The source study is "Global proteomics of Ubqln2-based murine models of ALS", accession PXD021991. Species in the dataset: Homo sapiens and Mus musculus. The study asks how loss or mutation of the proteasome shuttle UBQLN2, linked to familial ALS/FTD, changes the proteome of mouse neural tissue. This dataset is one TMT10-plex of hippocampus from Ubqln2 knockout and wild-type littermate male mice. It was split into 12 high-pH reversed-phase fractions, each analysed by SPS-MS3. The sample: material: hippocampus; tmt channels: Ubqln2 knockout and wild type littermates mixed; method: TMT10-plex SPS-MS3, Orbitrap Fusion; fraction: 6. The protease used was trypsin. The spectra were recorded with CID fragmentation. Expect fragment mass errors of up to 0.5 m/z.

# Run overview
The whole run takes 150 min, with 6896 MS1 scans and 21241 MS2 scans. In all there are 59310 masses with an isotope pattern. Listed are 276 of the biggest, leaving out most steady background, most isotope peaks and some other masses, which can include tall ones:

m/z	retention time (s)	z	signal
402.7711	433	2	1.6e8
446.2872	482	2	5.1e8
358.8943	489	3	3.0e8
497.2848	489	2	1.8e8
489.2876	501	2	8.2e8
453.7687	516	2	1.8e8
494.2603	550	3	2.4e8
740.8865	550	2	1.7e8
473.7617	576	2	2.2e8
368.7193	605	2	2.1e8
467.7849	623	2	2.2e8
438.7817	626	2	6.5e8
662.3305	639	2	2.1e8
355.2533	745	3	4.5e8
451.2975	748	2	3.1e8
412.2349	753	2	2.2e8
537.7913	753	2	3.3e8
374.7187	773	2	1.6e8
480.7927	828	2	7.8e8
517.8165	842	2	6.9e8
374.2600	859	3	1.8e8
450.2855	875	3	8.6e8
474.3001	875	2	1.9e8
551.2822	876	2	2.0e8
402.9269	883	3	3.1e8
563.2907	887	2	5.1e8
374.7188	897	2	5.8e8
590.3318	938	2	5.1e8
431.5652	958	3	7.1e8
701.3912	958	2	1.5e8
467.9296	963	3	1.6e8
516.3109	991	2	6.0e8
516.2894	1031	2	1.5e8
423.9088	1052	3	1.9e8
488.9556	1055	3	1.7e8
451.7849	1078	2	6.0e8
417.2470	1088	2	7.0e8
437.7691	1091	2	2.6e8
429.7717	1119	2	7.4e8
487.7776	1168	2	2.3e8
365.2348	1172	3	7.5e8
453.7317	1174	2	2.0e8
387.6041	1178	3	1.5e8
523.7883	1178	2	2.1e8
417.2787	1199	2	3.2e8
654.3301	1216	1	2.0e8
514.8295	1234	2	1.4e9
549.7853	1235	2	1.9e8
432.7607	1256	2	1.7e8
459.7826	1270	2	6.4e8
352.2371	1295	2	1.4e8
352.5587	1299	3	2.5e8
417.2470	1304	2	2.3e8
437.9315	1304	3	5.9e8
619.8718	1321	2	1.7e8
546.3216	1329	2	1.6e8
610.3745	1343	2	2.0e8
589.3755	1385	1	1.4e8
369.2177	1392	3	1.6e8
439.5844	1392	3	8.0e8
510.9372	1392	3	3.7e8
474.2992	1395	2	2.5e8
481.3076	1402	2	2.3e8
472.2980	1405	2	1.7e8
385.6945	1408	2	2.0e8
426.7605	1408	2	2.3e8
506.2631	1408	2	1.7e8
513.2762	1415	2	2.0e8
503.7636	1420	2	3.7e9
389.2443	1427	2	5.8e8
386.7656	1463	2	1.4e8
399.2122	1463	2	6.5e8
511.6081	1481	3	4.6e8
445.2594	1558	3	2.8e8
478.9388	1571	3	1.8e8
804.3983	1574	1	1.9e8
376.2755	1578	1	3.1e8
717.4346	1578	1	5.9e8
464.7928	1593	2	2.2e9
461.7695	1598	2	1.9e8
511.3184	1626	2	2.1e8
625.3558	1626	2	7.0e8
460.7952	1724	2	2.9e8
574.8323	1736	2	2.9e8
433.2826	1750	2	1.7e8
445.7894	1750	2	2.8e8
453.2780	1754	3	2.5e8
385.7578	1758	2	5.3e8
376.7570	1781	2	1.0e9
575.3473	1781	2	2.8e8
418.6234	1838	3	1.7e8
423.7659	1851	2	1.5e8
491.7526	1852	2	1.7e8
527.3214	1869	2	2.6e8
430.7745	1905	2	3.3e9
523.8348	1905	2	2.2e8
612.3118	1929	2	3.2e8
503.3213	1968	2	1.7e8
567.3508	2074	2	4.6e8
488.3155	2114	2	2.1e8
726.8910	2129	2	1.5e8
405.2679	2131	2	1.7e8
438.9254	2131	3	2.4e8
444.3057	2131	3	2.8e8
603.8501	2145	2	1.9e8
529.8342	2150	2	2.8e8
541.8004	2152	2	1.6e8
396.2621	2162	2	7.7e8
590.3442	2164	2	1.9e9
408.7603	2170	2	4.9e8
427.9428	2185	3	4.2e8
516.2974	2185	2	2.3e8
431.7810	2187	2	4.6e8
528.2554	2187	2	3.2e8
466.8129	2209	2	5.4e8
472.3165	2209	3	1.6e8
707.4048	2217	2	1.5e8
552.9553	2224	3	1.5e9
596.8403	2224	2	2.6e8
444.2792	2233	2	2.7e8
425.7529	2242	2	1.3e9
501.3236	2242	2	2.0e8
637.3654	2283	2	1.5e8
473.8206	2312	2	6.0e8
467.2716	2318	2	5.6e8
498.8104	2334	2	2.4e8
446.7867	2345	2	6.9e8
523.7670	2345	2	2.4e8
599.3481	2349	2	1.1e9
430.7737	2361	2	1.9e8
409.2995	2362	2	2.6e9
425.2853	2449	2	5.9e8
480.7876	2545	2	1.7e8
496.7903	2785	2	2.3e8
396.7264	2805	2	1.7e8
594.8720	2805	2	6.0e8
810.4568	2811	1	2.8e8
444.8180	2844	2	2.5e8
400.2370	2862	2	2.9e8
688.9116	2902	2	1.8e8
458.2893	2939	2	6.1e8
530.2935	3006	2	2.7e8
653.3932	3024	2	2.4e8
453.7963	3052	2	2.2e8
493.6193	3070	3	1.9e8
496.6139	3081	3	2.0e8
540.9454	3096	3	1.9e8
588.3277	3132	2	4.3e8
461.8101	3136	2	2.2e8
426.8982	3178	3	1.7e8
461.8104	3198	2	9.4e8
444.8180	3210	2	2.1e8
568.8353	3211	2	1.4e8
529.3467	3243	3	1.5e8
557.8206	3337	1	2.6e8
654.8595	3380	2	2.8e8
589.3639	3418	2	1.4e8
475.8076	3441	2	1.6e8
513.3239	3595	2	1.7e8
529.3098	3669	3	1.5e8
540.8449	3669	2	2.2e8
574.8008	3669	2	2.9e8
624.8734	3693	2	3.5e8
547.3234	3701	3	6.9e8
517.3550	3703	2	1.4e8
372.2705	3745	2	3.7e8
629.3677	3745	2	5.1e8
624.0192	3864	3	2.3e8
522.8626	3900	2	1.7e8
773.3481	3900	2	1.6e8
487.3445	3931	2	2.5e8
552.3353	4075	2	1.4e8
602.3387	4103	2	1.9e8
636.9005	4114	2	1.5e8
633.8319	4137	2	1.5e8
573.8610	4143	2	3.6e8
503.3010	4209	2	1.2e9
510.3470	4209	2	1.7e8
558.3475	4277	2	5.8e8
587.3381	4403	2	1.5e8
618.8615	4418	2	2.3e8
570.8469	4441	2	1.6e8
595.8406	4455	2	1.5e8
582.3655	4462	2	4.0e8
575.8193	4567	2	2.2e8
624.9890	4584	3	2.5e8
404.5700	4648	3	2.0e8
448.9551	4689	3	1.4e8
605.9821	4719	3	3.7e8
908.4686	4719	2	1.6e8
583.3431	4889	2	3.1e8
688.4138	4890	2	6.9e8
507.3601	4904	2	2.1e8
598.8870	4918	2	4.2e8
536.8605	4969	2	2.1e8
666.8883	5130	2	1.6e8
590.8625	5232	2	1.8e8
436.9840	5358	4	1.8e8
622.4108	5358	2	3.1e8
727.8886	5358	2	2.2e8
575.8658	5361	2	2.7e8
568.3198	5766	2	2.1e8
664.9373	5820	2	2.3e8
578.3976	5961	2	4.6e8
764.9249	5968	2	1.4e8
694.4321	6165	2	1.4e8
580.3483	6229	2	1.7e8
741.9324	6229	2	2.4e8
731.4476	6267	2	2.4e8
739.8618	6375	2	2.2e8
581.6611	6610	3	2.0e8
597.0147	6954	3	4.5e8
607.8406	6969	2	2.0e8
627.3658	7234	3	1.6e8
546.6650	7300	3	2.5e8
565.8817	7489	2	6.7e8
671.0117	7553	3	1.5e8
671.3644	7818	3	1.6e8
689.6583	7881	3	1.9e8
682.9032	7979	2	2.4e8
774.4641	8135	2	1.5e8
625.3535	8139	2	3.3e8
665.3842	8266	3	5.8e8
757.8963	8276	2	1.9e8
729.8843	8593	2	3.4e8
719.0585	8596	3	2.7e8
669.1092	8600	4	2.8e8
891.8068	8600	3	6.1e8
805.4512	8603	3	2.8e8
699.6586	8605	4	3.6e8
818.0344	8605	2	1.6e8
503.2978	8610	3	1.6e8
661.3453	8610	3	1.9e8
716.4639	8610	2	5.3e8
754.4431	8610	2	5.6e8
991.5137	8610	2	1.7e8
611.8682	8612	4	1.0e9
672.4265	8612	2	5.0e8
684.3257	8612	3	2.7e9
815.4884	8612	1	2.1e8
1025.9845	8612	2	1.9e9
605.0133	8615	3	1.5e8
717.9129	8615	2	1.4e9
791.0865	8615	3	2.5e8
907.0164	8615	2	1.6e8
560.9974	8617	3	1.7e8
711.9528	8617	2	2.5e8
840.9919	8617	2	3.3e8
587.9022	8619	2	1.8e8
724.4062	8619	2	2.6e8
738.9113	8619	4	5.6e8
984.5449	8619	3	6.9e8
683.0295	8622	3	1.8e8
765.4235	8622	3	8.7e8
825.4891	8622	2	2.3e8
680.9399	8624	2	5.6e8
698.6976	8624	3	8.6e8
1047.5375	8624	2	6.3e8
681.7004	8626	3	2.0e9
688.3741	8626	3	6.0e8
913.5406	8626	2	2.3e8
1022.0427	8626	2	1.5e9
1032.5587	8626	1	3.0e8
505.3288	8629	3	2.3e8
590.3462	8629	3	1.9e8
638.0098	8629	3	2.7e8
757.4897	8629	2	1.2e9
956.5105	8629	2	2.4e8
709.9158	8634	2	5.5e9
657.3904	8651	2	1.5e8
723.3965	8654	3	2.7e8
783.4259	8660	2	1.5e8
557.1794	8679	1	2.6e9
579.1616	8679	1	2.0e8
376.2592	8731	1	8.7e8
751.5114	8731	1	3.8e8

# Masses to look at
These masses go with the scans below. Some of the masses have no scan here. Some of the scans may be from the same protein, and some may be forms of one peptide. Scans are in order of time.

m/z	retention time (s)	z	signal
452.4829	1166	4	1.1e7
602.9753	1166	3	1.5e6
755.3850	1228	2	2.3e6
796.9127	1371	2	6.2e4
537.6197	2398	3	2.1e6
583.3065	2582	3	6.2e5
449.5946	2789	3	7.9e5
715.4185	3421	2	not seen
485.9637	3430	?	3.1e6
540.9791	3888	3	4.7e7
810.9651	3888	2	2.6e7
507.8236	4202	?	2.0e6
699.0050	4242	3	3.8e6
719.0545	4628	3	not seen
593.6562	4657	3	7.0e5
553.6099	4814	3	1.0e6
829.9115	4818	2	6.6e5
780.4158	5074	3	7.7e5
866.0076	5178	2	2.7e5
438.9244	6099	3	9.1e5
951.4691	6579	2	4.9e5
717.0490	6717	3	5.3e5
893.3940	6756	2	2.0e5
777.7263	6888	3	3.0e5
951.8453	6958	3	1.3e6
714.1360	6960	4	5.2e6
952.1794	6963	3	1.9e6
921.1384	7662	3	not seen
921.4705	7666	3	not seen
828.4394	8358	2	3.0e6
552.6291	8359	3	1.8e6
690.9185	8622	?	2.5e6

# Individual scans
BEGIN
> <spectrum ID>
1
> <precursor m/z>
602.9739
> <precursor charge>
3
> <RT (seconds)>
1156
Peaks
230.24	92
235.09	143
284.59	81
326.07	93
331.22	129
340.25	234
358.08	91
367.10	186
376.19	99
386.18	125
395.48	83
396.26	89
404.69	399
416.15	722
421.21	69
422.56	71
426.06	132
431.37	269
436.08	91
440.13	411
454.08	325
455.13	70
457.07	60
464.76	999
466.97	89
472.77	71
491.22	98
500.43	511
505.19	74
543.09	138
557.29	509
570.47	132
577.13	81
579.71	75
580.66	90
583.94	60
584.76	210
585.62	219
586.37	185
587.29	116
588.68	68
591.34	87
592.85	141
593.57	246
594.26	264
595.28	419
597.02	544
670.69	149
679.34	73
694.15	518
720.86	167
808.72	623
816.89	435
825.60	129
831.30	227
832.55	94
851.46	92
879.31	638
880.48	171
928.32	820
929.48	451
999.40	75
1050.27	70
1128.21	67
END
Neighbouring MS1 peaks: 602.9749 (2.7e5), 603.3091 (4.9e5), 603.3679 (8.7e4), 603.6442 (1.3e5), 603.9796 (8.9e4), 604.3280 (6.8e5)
Proposed peptides:
1. (+229.16)-HSPQEAPHVQYER (confidence 0.99)
Explained peaks:
ion	m/z
b4++	340.25
b1	367.10
b5++	404.69
y6++	416.15
a2	426.06
b2-H2O	436.08
b6++	440.13
b2	454.08
b2 M+1	455.13
y7++	464.76
y3	466.97
y8-H2O++	491.22
y8++	500.43
b8++	557.29
y4-H2O	577.13
y4	595.28
parent-H2O+++	597.02
b10++	670.69
b4	679.34
y5	694.15
y12++	720.86
b12++	816.89
y6	831.30
b6	879.31
b6 M+1	880.48
y7	928.32
y7 M+1	929.48
y8	999.40

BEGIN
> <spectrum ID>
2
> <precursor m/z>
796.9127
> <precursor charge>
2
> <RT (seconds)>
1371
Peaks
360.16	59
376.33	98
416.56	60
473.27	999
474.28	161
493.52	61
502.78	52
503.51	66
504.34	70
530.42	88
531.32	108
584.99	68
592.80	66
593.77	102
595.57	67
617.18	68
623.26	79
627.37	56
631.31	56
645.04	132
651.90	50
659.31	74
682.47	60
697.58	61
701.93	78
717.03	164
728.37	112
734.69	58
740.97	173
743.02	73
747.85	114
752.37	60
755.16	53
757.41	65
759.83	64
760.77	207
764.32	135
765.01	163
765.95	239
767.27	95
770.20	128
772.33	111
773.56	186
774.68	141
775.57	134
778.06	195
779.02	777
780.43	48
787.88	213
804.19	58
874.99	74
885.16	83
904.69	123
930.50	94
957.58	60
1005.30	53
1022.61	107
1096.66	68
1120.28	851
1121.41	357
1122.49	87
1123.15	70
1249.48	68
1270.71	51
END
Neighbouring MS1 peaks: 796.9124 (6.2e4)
Proposed peptides:
1. (+229.16)-SVNDEGSSDPK(+229.16) (confidence 0.98)
Explained peaks:
ion	m/z
y1	376.33
y2	473.27
y2 M+1	474.28
b3	530.42
a4	617.18
b4-H2O	627.37
b4	645.04
parent-H2O++	787.88
b8	1005.30
b9	1120.28
b9 M+1	1121.41

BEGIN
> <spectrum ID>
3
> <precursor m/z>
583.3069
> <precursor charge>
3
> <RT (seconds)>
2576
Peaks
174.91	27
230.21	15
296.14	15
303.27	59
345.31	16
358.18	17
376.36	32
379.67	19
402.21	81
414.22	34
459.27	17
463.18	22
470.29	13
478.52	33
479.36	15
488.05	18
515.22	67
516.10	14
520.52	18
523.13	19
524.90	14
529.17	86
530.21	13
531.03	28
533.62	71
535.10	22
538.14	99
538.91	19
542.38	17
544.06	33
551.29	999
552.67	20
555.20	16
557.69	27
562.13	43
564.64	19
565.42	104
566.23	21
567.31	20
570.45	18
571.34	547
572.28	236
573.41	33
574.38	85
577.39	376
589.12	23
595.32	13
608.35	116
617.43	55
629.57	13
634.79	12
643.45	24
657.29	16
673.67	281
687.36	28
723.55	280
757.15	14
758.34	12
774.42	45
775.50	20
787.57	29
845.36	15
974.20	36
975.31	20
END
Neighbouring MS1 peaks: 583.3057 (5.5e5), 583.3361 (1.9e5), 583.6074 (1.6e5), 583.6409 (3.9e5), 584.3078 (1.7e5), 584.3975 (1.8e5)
Proposed peptides:
1. (+229.16)-QPSDTSETTGLVQR (confidence 0.99)
Explained peaks:
ion	m/z
y1	174.91
y2	303.27
y3	402.21
y4	515.22
y4 M+1	516.10
b8-H2O++	529.17
b8++	538.14
parent-H2O+++	577.39
b10-H2O++	608.35
b10++	617.43
b11++	673.67
b12++	723.55
y7	774.42
y7 M+1	775.50
b13++	787.57

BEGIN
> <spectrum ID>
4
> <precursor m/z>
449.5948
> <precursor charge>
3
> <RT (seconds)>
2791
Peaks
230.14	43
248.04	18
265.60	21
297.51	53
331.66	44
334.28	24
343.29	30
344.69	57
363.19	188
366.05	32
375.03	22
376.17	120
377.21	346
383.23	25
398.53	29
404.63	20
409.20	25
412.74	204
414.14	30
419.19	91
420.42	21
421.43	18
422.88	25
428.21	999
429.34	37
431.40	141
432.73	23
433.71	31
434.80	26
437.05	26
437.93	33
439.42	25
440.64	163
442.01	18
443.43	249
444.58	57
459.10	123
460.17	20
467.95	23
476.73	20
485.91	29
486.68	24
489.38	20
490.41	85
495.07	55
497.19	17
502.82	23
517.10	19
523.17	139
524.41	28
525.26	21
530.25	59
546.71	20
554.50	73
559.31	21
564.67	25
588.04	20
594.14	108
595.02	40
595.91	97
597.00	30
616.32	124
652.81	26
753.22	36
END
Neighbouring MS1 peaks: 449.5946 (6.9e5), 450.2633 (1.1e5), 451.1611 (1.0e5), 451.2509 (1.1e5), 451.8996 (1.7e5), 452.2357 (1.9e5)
Proposed peptides:
1. (+229.16)-LLC(+57.02)HAM(+15.99)K(+229.16) (confidence 0.90)
Explained peaks:
ion	m/z
b1	343.29
y1	376.17
b4++	377.21
b5++	412.74
a2	428.21
y2	523.17
y3	594.14
y3 M+1	595.02
b3	616.32
b4	753.22

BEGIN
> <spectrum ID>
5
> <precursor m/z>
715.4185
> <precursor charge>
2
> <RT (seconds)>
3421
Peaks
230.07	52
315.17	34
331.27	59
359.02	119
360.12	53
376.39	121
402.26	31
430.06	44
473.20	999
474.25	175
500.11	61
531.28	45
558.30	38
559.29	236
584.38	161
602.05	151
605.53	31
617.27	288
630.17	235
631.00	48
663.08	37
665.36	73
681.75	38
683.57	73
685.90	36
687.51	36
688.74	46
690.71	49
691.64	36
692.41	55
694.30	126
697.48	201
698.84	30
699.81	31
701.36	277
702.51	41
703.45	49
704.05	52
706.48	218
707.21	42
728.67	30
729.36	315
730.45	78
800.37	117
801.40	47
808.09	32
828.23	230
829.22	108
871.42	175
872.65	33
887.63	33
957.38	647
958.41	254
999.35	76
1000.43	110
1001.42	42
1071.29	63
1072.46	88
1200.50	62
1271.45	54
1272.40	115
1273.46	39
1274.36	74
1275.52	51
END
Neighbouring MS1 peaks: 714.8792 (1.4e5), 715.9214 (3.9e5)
Proposed peptides:
1. (+229.16)-EAEAVVEPK(+229.16) (confidence 0.99)
Explained peaks:
ion	m/z
b1	359.02
a2	402.26
b2	430.06
y2	473.20
y2 M+1	474.25
a3	531.28
b3	559.29
b4	630.17
b4 M+1	631.00
y4	701.36
y4 M+1	702.51
parent-H2O++	706.48
b5	729.36
b5 M+1	730.45
y5	800.37
y5 M+1	801.40
b6	828.23
b6 M+1	829.22
y6	871.42
b7	957.38
b7 M+1	958.41
y7	1000.43
y7 M+1	1001.42

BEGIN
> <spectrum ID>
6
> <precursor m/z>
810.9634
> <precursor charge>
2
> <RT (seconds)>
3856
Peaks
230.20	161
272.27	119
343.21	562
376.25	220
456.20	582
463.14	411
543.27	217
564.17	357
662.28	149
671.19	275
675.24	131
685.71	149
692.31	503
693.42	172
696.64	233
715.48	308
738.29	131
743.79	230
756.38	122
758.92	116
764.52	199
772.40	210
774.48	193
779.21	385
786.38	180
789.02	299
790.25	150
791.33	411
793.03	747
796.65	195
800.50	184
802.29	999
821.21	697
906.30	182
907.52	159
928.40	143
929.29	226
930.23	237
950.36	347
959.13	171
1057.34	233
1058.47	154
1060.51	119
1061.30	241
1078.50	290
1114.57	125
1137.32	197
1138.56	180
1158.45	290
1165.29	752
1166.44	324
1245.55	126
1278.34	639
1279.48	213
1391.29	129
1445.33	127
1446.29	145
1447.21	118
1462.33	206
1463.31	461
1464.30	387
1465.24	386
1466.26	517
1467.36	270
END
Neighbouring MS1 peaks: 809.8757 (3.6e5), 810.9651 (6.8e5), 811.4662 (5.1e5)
Proposed peptides:
1. (+229.16)-LLSQEEQTSK(+229.16) (confidence 0.99)
Explained peaks:
ion	m/z
b1	343.21
y1	376.25
b2	456.20
y2	463.14
b3	543.27
y3	564.17
b4	671.19
y4-NH3	675.24
y4	692.31
y4 M+1	693.42
b5	800.50
parent-H2O++	802.29
y5	821.21
b6	929.29
y6	950.36
b7	1057.34
b7 M+1	1058.47
y7-NH3	1061.30
y7	1078.50
b8	1158.45
y8	1165.29
y8 M+1	1166.44
b9	1245.55
y9	1278.34
y9 M+1	1279.48

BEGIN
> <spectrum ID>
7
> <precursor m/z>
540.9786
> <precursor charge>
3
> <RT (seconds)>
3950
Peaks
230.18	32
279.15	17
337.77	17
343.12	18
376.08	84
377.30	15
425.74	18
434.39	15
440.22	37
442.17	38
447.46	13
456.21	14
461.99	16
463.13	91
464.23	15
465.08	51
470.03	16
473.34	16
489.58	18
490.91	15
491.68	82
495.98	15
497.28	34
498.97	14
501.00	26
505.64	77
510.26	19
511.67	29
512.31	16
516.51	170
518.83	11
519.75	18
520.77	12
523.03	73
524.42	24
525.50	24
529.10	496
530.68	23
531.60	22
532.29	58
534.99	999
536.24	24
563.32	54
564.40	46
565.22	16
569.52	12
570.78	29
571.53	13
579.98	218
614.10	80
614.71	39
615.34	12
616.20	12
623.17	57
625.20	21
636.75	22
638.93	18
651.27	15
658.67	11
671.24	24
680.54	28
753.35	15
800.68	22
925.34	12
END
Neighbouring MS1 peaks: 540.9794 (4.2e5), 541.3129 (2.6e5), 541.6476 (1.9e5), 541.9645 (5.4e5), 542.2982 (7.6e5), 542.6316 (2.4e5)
The same neutral mass as scan 6, in a different charge state, but 2 min later. Recurring here: that scan's b4, y1 and y2.
Proposed peptides:
1. (+229.16)-LLSQEEQTSK(+229.16) (confidence 0.99)
Explained peaks:
ion	m/z
y1	376.08
y2	463.13
y2 M+1	464.23
b6++	465.08
b7++	529.10
parent-H2O+++	534.99
b8-H2O++	570.78
b8++	579.98
b9++	623.17
b4	671.24

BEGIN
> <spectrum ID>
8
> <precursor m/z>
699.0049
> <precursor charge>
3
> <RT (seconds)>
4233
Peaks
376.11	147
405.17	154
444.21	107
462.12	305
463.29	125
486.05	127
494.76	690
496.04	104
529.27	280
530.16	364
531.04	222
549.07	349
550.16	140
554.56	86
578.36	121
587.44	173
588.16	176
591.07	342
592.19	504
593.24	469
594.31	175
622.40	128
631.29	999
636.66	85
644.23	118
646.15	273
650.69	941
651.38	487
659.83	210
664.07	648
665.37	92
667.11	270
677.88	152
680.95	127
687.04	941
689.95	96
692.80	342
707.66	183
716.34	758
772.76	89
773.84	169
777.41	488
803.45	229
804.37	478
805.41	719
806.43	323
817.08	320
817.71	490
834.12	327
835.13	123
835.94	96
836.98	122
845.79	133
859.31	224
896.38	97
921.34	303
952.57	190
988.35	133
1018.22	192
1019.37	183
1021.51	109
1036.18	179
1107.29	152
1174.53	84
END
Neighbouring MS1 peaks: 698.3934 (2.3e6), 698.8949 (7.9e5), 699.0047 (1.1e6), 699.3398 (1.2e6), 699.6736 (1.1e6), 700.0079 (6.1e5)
Proposed peptides:
1. (+229.16)-LSVDSQEADSGLDSGTER (confidence 0.99)
Explained peaks:
ion	m/z
y3	405.17
y4-H2O	444.21
y4	462.12
y4 M+1	463.29
b3	529.27
y5	549.07
y5 M+1	550.16
y11++	554.56
b9++	588.16
b10-H2O++	622.40
b10++	631.29
b4	644.23
y6-H2O	646.15
b11-H2O++	650.69
b11++	659.83
y6	664.07
b12++	716.34
b13++	773.84
y7	777.41
b14++	817.71
y8	834.12
y8 M+1	835.13
b15-H2O++	836.98
b15++	845.79
b6	859.31
b16++	896.38
y9	921.34
b7	988.35
y10	1036.18
y11	1107.29
b9	1174.53

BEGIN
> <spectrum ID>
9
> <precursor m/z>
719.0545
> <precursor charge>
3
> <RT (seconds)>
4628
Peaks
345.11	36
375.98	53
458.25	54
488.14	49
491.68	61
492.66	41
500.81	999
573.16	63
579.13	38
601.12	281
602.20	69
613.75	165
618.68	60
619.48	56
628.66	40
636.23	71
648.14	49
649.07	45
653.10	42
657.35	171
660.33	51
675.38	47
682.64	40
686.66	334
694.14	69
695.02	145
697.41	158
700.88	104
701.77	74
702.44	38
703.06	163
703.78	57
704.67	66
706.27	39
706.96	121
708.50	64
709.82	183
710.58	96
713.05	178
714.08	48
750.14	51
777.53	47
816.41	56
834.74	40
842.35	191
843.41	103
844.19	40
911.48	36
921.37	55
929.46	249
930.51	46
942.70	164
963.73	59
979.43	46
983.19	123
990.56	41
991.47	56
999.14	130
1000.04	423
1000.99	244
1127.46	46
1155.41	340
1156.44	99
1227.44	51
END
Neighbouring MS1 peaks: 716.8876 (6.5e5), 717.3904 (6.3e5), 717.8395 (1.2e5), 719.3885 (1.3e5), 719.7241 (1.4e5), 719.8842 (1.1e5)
Proposed peptides:
1. (+229.16)-SGNLLQSPEPSYGPARPR (confidence 0.99)
Explained peaks:
ion	m/z
b3	488.14
y9++	500.81
b4	601.12
b4 M+1	602.20
y11++ or y17+++	613.75
y6-NH3	636.23
y6	653.10
y12++	657.35
parent-H2O+++	713.05
y7	816.41
b6	842.35
b6 M+1	843.41
b7	929.46
b7 M+1	930.51
b16++	942.70
y9	1000.04
y9 M+1	1000.99
b9	1155.41
b9 M+1	1156.44

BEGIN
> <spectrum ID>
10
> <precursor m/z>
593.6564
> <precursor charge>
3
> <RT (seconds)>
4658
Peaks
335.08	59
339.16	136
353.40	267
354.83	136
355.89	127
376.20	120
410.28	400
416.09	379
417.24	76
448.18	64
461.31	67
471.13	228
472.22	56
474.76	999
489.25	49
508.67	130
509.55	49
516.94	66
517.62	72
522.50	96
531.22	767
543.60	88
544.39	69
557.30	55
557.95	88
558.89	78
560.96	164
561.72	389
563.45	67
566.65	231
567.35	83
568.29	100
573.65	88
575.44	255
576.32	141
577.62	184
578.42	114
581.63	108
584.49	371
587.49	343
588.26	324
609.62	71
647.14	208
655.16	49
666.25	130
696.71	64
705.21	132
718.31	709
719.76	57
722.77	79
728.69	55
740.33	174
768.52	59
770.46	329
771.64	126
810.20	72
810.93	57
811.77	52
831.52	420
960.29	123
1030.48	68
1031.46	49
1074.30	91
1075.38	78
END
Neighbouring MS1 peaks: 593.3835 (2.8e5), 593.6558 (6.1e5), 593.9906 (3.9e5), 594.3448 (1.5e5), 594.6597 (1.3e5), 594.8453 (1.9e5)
Proposed peptides:
1. (+229.16)-AGLPHNEIAAQIC(+57.02)R (confidence 0.99)
Explained peaks:
ion	m/z
y2	335.08
b5++	353.40
b6++	410.28
y7++	416.09
y3	448.18
b3	471.13
b3 M+1	472.22
b7++ or y12+++	474.76
b8++	531.22
b9++	566.65
b4	568.29
parent-H2O+++	587.49
y5	647.14
b11++	666.25
b5	705.21
y6	718.31
b12++	722.77
y13++	740.33
y7	831.52
y8	960.29
y9	1074.30
y9 M+1	1075.38

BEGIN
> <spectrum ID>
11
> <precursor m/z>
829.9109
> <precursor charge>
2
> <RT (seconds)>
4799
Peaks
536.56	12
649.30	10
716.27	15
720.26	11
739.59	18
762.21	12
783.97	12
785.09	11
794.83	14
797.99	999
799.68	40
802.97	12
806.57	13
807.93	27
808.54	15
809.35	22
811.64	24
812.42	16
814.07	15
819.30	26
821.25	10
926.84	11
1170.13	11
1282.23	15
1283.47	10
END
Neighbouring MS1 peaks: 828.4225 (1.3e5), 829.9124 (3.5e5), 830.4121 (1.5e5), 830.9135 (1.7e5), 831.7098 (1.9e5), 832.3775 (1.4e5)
Proposed peptides:
1. (+229.16)-M(+15.99)C(+57.02)C(+57.02)ELALC(+57.02)K(+229.16) (confidence 0.90)
Explained peaks:
ion	m/z
b4-NH3	809.35

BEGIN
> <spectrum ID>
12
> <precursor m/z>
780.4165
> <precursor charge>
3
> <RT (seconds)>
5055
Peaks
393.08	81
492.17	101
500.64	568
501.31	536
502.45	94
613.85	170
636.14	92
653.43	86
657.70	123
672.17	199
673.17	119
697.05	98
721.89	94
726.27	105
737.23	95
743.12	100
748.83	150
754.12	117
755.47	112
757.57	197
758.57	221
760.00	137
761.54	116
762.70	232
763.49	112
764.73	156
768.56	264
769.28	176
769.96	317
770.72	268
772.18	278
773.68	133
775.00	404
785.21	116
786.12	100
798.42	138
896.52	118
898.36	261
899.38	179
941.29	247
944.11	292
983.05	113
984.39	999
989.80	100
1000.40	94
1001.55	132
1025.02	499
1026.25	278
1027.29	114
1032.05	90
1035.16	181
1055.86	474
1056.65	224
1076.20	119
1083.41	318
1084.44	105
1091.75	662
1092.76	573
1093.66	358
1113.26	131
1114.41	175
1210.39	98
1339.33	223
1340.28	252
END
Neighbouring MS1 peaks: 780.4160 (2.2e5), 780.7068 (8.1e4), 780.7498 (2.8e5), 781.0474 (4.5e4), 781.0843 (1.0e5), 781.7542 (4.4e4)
Against scan 9, the neutral mass is about 184.09 Da heavier. Shared peaks include scan 9's y9, y9++ and y12++. Shifted by that mass: scan 9's b3 to 672.17 (b5 here), b4 to 785.21 (b6 here).
Proposed peptides:
1. (+229.16)-PSSGNLLQSPEPSYGPARPR (confidence 0.99)
Explained peaks:
ion	m/z
y9++	500.64
b3	501.31
b3 M+1	502.45
y11++ or y17+++	613.85
y12++	657.70
b5	672.17
b6	785.21
b7	898.36
b7 M+1	899.38
y9	1000.40
b19++	1083.41
b10	1210.39

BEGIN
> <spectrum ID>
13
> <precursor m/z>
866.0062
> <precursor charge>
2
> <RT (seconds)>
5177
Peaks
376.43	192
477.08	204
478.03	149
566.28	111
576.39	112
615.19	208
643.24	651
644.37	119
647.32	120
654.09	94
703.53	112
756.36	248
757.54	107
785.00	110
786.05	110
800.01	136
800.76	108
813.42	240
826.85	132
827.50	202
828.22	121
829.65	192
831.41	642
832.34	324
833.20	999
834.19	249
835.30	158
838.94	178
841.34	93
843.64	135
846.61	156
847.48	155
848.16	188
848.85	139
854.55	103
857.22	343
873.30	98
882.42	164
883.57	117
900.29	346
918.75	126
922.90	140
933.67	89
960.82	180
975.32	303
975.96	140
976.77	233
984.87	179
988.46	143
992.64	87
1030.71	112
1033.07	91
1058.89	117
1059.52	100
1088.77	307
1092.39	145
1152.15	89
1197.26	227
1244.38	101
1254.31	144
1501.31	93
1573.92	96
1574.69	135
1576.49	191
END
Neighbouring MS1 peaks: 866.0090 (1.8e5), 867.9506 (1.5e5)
Proposed peptides:
1. (+229.16)-GEAGVLGSPSAVTK(+229.16) (confidence 0.99)
Explained peaks:
ion	m/z
y1	376.43
y2	477.08
y3	576.39
a5	615.19
b5	643.24
b5 M+1	644.37
y4	647.32
b6	756.36
b6 M+1	757.54
b7 or y6-H2O	813.42
y6	831.41
y6 M+1	832.34
parent-H2O++	857.22
b8-H2O	882.42
b8-H2O M+1	883.57
b8	900.29
y8	975.32
y9	1088.77

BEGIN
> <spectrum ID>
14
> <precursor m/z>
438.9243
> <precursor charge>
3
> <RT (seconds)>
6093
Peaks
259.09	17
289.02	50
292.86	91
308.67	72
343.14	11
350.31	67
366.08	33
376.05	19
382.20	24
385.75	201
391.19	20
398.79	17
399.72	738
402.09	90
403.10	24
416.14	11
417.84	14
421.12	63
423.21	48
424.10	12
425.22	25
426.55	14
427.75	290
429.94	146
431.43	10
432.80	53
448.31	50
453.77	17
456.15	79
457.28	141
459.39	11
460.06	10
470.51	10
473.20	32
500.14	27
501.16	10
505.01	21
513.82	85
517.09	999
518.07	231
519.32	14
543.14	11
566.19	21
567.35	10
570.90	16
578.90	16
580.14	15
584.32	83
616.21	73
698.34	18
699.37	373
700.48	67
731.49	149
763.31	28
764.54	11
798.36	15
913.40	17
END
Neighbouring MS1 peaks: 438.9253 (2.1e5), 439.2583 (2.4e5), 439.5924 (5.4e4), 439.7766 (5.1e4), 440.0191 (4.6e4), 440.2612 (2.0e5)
Proposed peptides:
1. (+229.16)-LLQDVDINR (confidence 0.99)
Explained peaks:
ion	m/z
y2	289.02
b3++	292.86
y5++	308.67
b4++	350.31
y6++	366.08
b5++	399.72
y3	402.09
y3 M+1	403.10
y7-H2O++	421.12
y7++	429.94
b6-H2O++	448.31
b2	456.15
b6++	457.28
y4-NH3	500.14
y4-NH3 M+1	501.16
b7++	513.82
y4	517.09
y4 M+1	518.07
b3-H2O	566.19
b3-H2O M+1	567.35
b3	584.32
y5	616.21
b4	699.37
b4 M+1	700.48
y6	731.49

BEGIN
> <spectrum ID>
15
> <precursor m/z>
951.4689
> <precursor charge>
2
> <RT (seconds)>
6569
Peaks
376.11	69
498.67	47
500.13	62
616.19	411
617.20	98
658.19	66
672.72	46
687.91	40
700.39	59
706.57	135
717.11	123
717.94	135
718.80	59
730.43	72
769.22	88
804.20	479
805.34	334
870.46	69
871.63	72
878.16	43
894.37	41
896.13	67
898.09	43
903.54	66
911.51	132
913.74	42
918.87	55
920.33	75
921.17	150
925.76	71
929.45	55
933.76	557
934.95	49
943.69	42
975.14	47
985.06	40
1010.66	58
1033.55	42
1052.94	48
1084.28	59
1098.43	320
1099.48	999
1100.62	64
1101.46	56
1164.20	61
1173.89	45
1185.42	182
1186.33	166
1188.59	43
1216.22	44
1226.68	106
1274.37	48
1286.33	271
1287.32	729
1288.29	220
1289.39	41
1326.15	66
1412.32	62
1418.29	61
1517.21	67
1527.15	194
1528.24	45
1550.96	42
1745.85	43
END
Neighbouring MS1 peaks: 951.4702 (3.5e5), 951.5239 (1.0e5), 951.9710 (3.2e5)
Proposed peptides:
1. (+229.16)-AALGDNVDISTPNDGDV (confidence 0.90)
Explained peaks:
ion	m/z
y6	616.19
y6 M+1	617.20
y7	717.11
y8	804.20
b7	870.46
b9	1098.43
b10	1185.42
b10 M+1	1186.33
b11	1286.33

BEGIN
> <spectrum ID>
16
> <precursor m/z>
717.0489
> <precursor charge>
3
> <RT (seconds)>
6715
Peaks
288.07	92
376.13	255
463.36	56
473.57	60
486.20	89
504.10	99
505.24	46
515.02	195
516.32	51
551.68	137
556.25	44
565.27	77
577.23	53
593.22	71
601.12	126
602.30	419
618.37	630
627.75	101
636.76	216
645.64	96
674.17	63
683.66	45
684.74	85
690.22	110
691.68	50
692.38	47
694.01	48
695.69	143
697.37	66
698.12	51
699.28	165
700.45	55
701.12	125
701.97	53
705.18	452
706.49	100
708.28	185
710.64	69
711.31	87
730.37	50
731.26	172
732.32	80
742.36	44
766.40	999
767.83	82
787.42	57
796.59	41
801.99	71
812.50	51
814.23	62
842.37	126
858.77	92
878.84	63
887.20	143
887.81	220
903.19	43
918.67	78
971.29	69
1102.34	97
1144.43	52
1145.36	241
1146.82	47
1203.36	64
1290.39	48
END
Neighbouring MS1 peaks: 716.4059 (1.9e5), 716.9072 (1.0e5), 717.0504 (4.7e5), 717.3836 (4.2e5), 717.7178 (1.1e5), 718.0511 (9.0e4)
Proposed peptides:
1. (+229.16)-GDGAALQEMTSQINQK(+229.16) (confidence 0.99)
Explained peaks:
ion	m/z
y1	376.13
y6++	473.57
b8++ or y2-H2O	486.20
y2	504.10
b9++	551.68
b10-H2O++	593.22
b5	601.12
b10++	602.30
y3	618.37
b11-H2O++	636.76
y4	731.26
y4 M+1	732.32
b13++	766.40
b7 or y5-NH3	842.37
b15++	887.81
b8	971.29
b9	1102.34
b10	1203.36
b11	1290.39

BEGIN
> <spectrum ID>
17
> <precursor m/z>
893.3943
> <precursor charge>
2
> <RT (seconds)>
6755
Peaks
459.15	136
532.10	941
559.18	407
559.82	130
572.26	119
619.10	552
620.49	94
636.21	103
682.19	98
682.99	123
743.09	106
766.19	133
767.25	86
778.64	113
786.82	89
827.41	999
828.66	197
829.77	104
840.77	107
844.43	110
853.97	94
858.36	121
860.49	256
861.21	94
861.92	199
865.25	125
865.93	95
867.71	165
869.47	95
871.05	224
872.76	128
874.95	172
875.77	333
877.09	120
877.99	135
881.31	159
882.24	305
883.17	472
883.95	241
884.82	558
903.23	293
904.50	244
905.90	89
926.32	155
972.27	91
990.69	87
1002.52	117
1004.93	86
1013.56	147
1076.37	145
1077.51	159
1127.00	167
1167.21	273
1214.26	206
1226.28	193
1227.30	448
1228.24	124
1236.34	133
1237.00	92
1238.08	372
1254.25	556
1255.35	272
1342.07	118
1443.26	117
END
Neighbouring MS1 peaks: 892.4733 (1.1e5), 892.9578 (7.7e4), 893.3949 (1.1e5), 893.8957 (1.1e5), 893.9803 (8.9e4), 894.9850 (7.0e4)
Proposed peptides:
1. (+42.01)-SSLEISNSC(+57.02)FSPEMR (confidence 0.99)
Explained peaks:
ion	m/z
b4	459.15
y4	532.10
b5	572.26
y5	619.10
y6	766.19
y7	926.32
b10	1167.21
y10	1214.26
b11-H2O	1236.34
b11	1254.25
b11 M+1	1255.35

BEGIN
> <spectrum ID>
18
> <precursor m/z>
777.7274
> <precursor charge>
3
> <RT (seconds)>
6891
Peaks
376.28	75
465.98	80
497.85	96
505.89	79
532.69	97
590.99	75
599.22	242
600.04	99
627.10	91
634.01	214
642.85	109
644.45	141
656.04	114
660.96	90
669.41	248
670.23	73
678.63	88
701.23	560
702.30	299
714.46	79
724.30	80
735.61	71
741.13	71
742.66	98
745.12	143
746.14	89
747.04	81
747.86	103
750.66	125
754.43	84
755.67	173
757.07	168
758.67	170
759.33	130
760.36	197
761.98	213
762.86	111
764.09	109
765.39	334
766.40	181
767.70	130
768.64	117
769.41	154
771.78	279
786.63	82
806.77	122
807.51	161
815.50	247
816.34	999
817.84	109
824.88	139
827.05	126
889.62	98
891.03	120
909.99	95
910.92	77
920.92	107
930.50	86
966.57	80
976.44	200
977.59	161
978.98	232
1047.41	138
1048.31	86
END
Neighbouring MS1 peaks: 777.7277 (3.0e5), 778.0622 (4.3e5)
Proposed peptides:
1. (+229.16)-WLMLHTADSAC(+57.02)DPNNK(+229.16) (confidence 0.95)
Explained peaks:
ion	m/z
y1	376.28
b8++	599.22
b9++	642.85
y10++	660.96
y4	701.23
y4 M+1	702.30
y5	816.34
y6	976.44
y7	1047.41
y7 M+1	1048.31

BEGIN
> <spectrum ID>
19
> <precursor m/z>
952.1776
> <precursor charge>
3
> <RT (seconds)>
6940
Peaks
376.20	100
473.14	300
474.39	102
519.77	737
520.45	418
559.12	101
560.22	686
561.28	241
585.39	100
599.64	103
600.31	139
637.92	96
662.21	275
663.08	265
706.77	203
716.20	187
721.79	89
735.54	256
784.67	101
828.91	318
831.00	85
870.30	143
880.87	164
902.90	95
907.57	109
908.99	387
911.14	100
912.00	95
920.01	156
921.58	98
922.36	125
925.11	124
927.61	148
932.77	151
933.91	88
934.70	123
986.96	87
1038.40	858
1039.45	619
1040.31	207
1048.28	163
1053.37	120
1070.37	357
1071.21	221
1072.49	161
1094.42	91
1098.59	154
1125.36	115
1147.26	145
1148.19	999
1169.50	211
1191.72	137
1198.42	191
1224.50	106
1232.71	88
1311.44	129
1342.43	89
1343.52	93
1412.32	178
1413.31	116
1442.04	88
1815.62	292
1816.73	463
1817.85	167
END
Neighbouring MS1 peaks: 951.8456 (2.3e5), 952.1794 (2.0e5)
Proposed peptides: no confident match

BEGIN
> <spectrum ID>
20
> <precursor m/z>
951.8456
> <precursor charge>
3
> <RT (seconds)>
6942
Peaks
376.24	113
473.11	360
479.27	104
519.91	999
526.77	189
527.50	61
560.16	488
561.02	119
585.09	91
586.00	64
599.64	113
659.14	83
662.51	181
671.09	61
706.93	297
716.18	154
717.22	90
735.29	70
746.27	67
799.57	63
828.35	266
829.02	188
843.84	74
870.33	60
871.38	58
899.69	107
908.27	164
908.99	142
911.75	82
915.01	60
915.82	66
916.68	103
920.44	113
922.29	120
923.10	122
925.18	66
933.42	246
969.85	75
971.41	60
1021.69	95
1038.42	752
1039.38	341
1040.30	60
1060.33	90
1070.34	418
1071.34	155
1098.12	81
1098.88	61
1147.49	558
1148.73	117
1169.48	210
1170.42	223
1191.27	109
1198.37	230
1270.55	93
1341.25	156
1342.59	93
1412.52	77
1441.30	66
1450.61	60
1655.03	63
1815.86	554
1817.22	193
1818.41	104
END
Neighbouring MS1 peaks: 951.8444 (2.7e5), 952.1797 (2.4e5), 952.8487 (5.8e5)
Proposed peptides:
1. (+229.16)-SPGLSQATVVTAAGDAC(+57.02)PPQGVSPK(+229.16) (confidence 0.99)
Explained peaks:
ion	m/z
y1	376.24
y2	473.11
y8++	519.91
y3	560.16
y3 M+1	561.02
y9++	599.64
y4	659.14
b13++	706.93
y5	716.18
y5 M+1	717.22
b14++	735.29
b16++	828.35
b7	870.33
b17++	908.27
y17-NH3++ or y17-H2O++	933.42
b8	971.41
y8	1038.42
y8 M+1	1039.38
b20-H2O++	1060.33
b9	1070.34
b9 M+1	1071.34
b21++	1098.12
b22++	1147.49
b10	1169.48
b23++	1191.27
y9	1198.37
b11	1270.55
b13	1412.52
y12	1441.30
b17	1815.86

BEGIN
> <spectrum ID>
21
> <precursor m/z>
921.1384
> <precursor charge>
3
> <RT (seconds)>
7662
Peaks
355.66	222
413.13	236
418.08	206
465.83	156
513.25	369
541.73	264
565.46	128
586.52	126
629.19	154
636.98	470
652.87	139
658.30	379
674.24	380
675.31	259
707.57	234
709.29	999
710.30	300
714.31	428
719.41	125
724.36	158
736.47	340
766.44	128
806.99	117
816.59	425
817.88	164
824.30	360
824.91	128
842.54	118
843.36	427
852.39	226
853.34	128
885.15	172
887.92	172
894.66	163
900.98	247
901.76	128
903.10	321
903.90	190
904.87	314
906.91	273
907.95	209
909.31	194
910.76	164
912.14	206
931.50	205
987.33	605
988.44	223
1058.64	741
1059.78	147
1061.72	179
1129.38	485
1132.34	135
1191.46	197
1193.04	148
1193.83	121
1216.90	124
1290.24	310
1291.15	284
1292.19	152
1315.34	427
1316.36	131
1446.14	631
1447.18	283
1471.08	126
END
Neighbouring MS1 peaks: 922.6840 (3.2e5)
Proposed peptides:
1. (+229.16)-TSPAQESC(+57.02)TVGVWAAYDPVHK(+229.16) (confidence 0.99)
Explained peaks:
ion	m/z
b2	418.08
y2	513.25
y8++	565.46
b10-H2O++	636.98
y9++	658.30
b11++	674.24
y10++	707.57
y4	709.29
y4 M+1	710.30
b5	714.31
y11++	736.47
b13++	816.59
y5	824.30
b6	843.36
b14++	852.39
b15++	887.92
y6	987.33
y6 M+1	988.44
y7	1058.64
y7 M+1	1059.78
y8	1129.38
b9	1191.46
b10	1290.24
b10 M+1	1291.15
y9	1315.34
y9 M+1	1316.36

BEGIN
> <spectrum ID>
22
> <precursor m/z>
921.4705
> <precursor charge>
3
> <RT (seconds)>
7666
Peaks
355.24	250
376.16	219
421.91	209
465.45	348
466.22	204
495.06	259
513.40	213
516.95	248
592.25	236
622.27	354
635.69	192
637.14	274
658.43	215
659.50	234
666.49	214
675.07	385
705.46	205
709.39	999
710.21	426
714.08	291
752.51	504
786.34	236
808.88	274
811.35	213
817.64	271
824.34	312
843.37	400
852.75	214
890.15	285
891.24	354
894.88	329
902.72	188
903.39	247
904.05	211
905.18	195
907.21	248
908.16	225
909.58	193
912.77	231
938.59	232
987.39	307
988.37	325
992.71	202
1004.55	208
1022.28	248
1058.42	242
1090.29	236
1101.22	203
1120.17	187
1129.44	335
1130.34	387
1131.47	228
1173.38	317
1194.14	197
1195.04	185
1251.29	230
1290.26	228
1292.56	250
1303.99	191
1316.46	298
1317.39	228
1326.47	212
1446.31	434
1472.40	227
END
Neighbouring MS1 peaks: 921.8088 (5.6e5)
Proposed peptides:
1. (+229.16)-TSPAQESC(+57.02)TVGVWAAYDPVHK(+229.16) picked at isotope +1 (confidence 0.55)
2. something else (confidence 0.45)
Explained peaks:
ion	m/z
y4++	355.24
y1	376.16
y2	513.40
y9++	658.43
y4	709.39
y4 M+1	710.21
b5	714.08
y12++	786.34
y5	824.34
b6	843.37
b14++	852.75
y6	987.39
y7	1058.42
b8	1090.29
y8	1129.44
b9-H2O	1173.38

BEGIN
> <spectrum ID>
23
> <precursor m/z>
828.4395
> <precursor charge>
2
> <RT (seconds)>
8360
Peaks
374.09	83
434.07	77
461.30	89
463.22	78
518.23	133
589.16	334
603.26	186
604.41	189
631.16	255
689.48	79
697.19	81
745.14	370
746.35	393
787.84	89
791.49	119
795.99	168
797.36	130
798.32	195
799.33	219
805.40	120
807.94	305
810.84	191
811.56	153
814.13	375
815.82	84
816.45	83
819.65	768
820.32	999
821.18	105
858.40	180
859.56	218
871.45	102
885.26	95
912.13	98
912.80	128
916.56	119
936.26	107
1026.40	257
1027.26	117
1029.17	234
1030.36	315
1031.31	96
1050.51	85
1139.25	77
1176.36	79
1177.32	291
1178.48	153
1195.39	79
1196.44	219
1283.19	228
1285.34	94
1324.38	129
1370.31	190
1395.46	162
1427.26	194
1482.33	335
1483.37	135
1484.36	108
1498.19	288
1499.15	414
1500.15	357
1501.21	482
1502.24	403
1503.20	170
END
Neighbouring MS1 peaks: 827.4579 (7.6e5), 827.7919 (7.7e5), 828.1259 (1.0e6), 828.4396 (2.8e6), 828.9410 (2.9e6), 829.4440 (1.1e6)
Proposed peptides:
1. (+229.16)-GSSGLNLGNFFASR (confidence 0.99)
Explained peaks:
ion	m/z
b2	374.09
b3	461.30
y4-NH3	463.22
b4	518.23
a5	603.26
b5	631.16
b6	745.14
y7	798.32
parent-H2O++	819.65
parent-NH3++	820.32
b7	858.40
b9	1029.17
b10	1176.36
y11	1195.39

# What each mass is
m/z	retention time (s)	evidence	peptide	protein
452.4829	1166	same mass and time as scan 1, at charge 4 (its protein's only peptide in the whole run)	(+229.16)-HSPQEAPHVQYER	Cntfr (rests on one peptide)
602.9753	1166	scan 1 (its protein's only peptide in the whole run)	(+229.16)-HSPQEAPHVQYER	Cntfr (rests on one peptide)
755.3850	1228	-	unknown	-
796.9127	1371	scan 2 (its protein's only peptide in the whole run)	(+229.16)-SVNDEGSSDPK(+229.16)	Rere (rests on one peptide)
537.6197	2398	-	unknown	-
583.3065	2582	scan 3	(+229.16)-QPSDTSETTGLVQR	Arhgef11
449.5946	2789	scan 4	(+229.16)-LLC(+57.02)HAM(+15.99)K(+229.16)	Nbea
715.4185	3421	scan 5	(+229.16)-EAEAVVEPK(+229.16)	Pam
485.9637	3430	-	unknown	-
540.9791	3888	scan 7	(+229.16)-LLSQEEQTSK(+229.16)	Syngap1
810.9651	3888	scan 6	(+229.16)-LLSQEEQTSK(+229.16)	Syngap1
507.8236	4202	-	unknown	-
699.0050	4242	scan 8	(+229.16)-LSVDSQEADSGLDSGTER	Arhgef11
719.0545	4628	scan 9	(+229.16)-SGNLLQSPEPSYGPARPR	Syngap1
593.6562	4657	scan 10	(+229.16)-AGLPHNEIAAQIC(+57.02)R	Atp6v1b2 (or a close relative)
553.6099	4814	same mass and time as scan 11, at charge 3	(+229.16)-M(+15.99)C(+57.02)C(+57.02)ELALC(+57.02)K(+229.16)	Syngap1
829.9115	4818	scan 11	(+229.16)-M(+15.99)C(+57.02)C(+57.02)ELALC(+57.02)K(+229.16)	Syngap1
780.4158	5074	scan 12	(+229.16)-PSSGNLLQSPEPSYGPARPR	Syngap1
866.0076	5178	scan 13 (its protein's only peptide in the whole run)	(+229.16)-GEAGVLGSPSAVTK(+229.16)	Myo9a (rests on one peptide)
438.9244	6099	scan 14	(+229.16)-LLQDVDINR	Nbea
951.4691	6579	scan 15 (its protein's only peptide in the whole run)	(+229.16)-AALGDNVDISTPNDGDV	gag-pol (rests on one peptide)
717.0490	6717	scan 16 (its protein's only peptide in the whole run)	(+229.16)-GDGAALQEMTSQINQK(+229.16)	Tsr2 (rests on one peptide)
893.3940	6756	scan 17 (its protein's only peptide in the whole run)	(+42.01)-SSLEISNSC(+57.02)FSPEMR	Mocs2 (rests on one peptide)
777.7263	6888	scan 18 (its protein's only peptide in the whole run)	(+229.16)-WLMLHTADSAC(+57.02)DPNNK(+229.16)	Washc5 (rests on one peptide)
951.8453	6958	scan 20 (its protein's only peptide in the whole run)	(+229.16)-SPGLSQATVVTAAGDAC(+57.02)PPQGVSPK(+229.16)	Tbc1d10a (rests on one peptide)
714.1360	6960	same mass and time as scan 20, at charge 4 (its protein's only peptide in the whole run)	(+229.16)-SPGLSQATVVTAAGDAC(+57.02)PPQGVSPK(+229.16)	Tbc1d10a (rests on one peptide)
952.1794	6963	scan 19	unknown	-
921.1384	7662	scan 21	(+229.16)-TSPAQESC(+57.02)TVGVWAAYDPVHK(+229.16)	Zfyve1
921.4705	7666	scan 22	(+229.16)-TSPAQESC(+57.02)TVGVWAAYDPVHK(+229.16) picked at isotope +1 (uncertain)	Zfyve1, if the peptide is right
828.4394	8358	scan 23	(+229.16)-GSSGLNLGNFFASR	Pam
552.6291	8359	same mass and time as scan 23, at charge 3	(+229.16)-GSSGLNLGNFFASR	Pam
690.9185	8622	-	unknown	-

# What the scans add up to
- Scans 3 and 8: 2 peptides of Rho guanine nucleotide exchange factor 11 (Arhgef11, Q68FM7). These scans cover residues 33-46 and 252-269 of its 1552 residues.
- Scans 4 and 14: 2 peptides of Neurobeachin (Nbea, Q9EPN1). These scans cover residues 1527-1535 and 1959-1965 of its 2936 residues.
- Scans 5 and 23: 2 peptides of Peptidyl-glycine alpha-amidating monooxygenase (Pam, P97467). These scans cover residues 835-843 and 923-936 of its 979 residues.
- Scans 6, 7, 9, 11 and 12: 4 peptides of Ras/Rap GTPase-activating protein SynGAP (Syngap1, F6SEU4). These scans cover residues 545-553, 1083-1102 and 1220-1229 of its 1340 residues.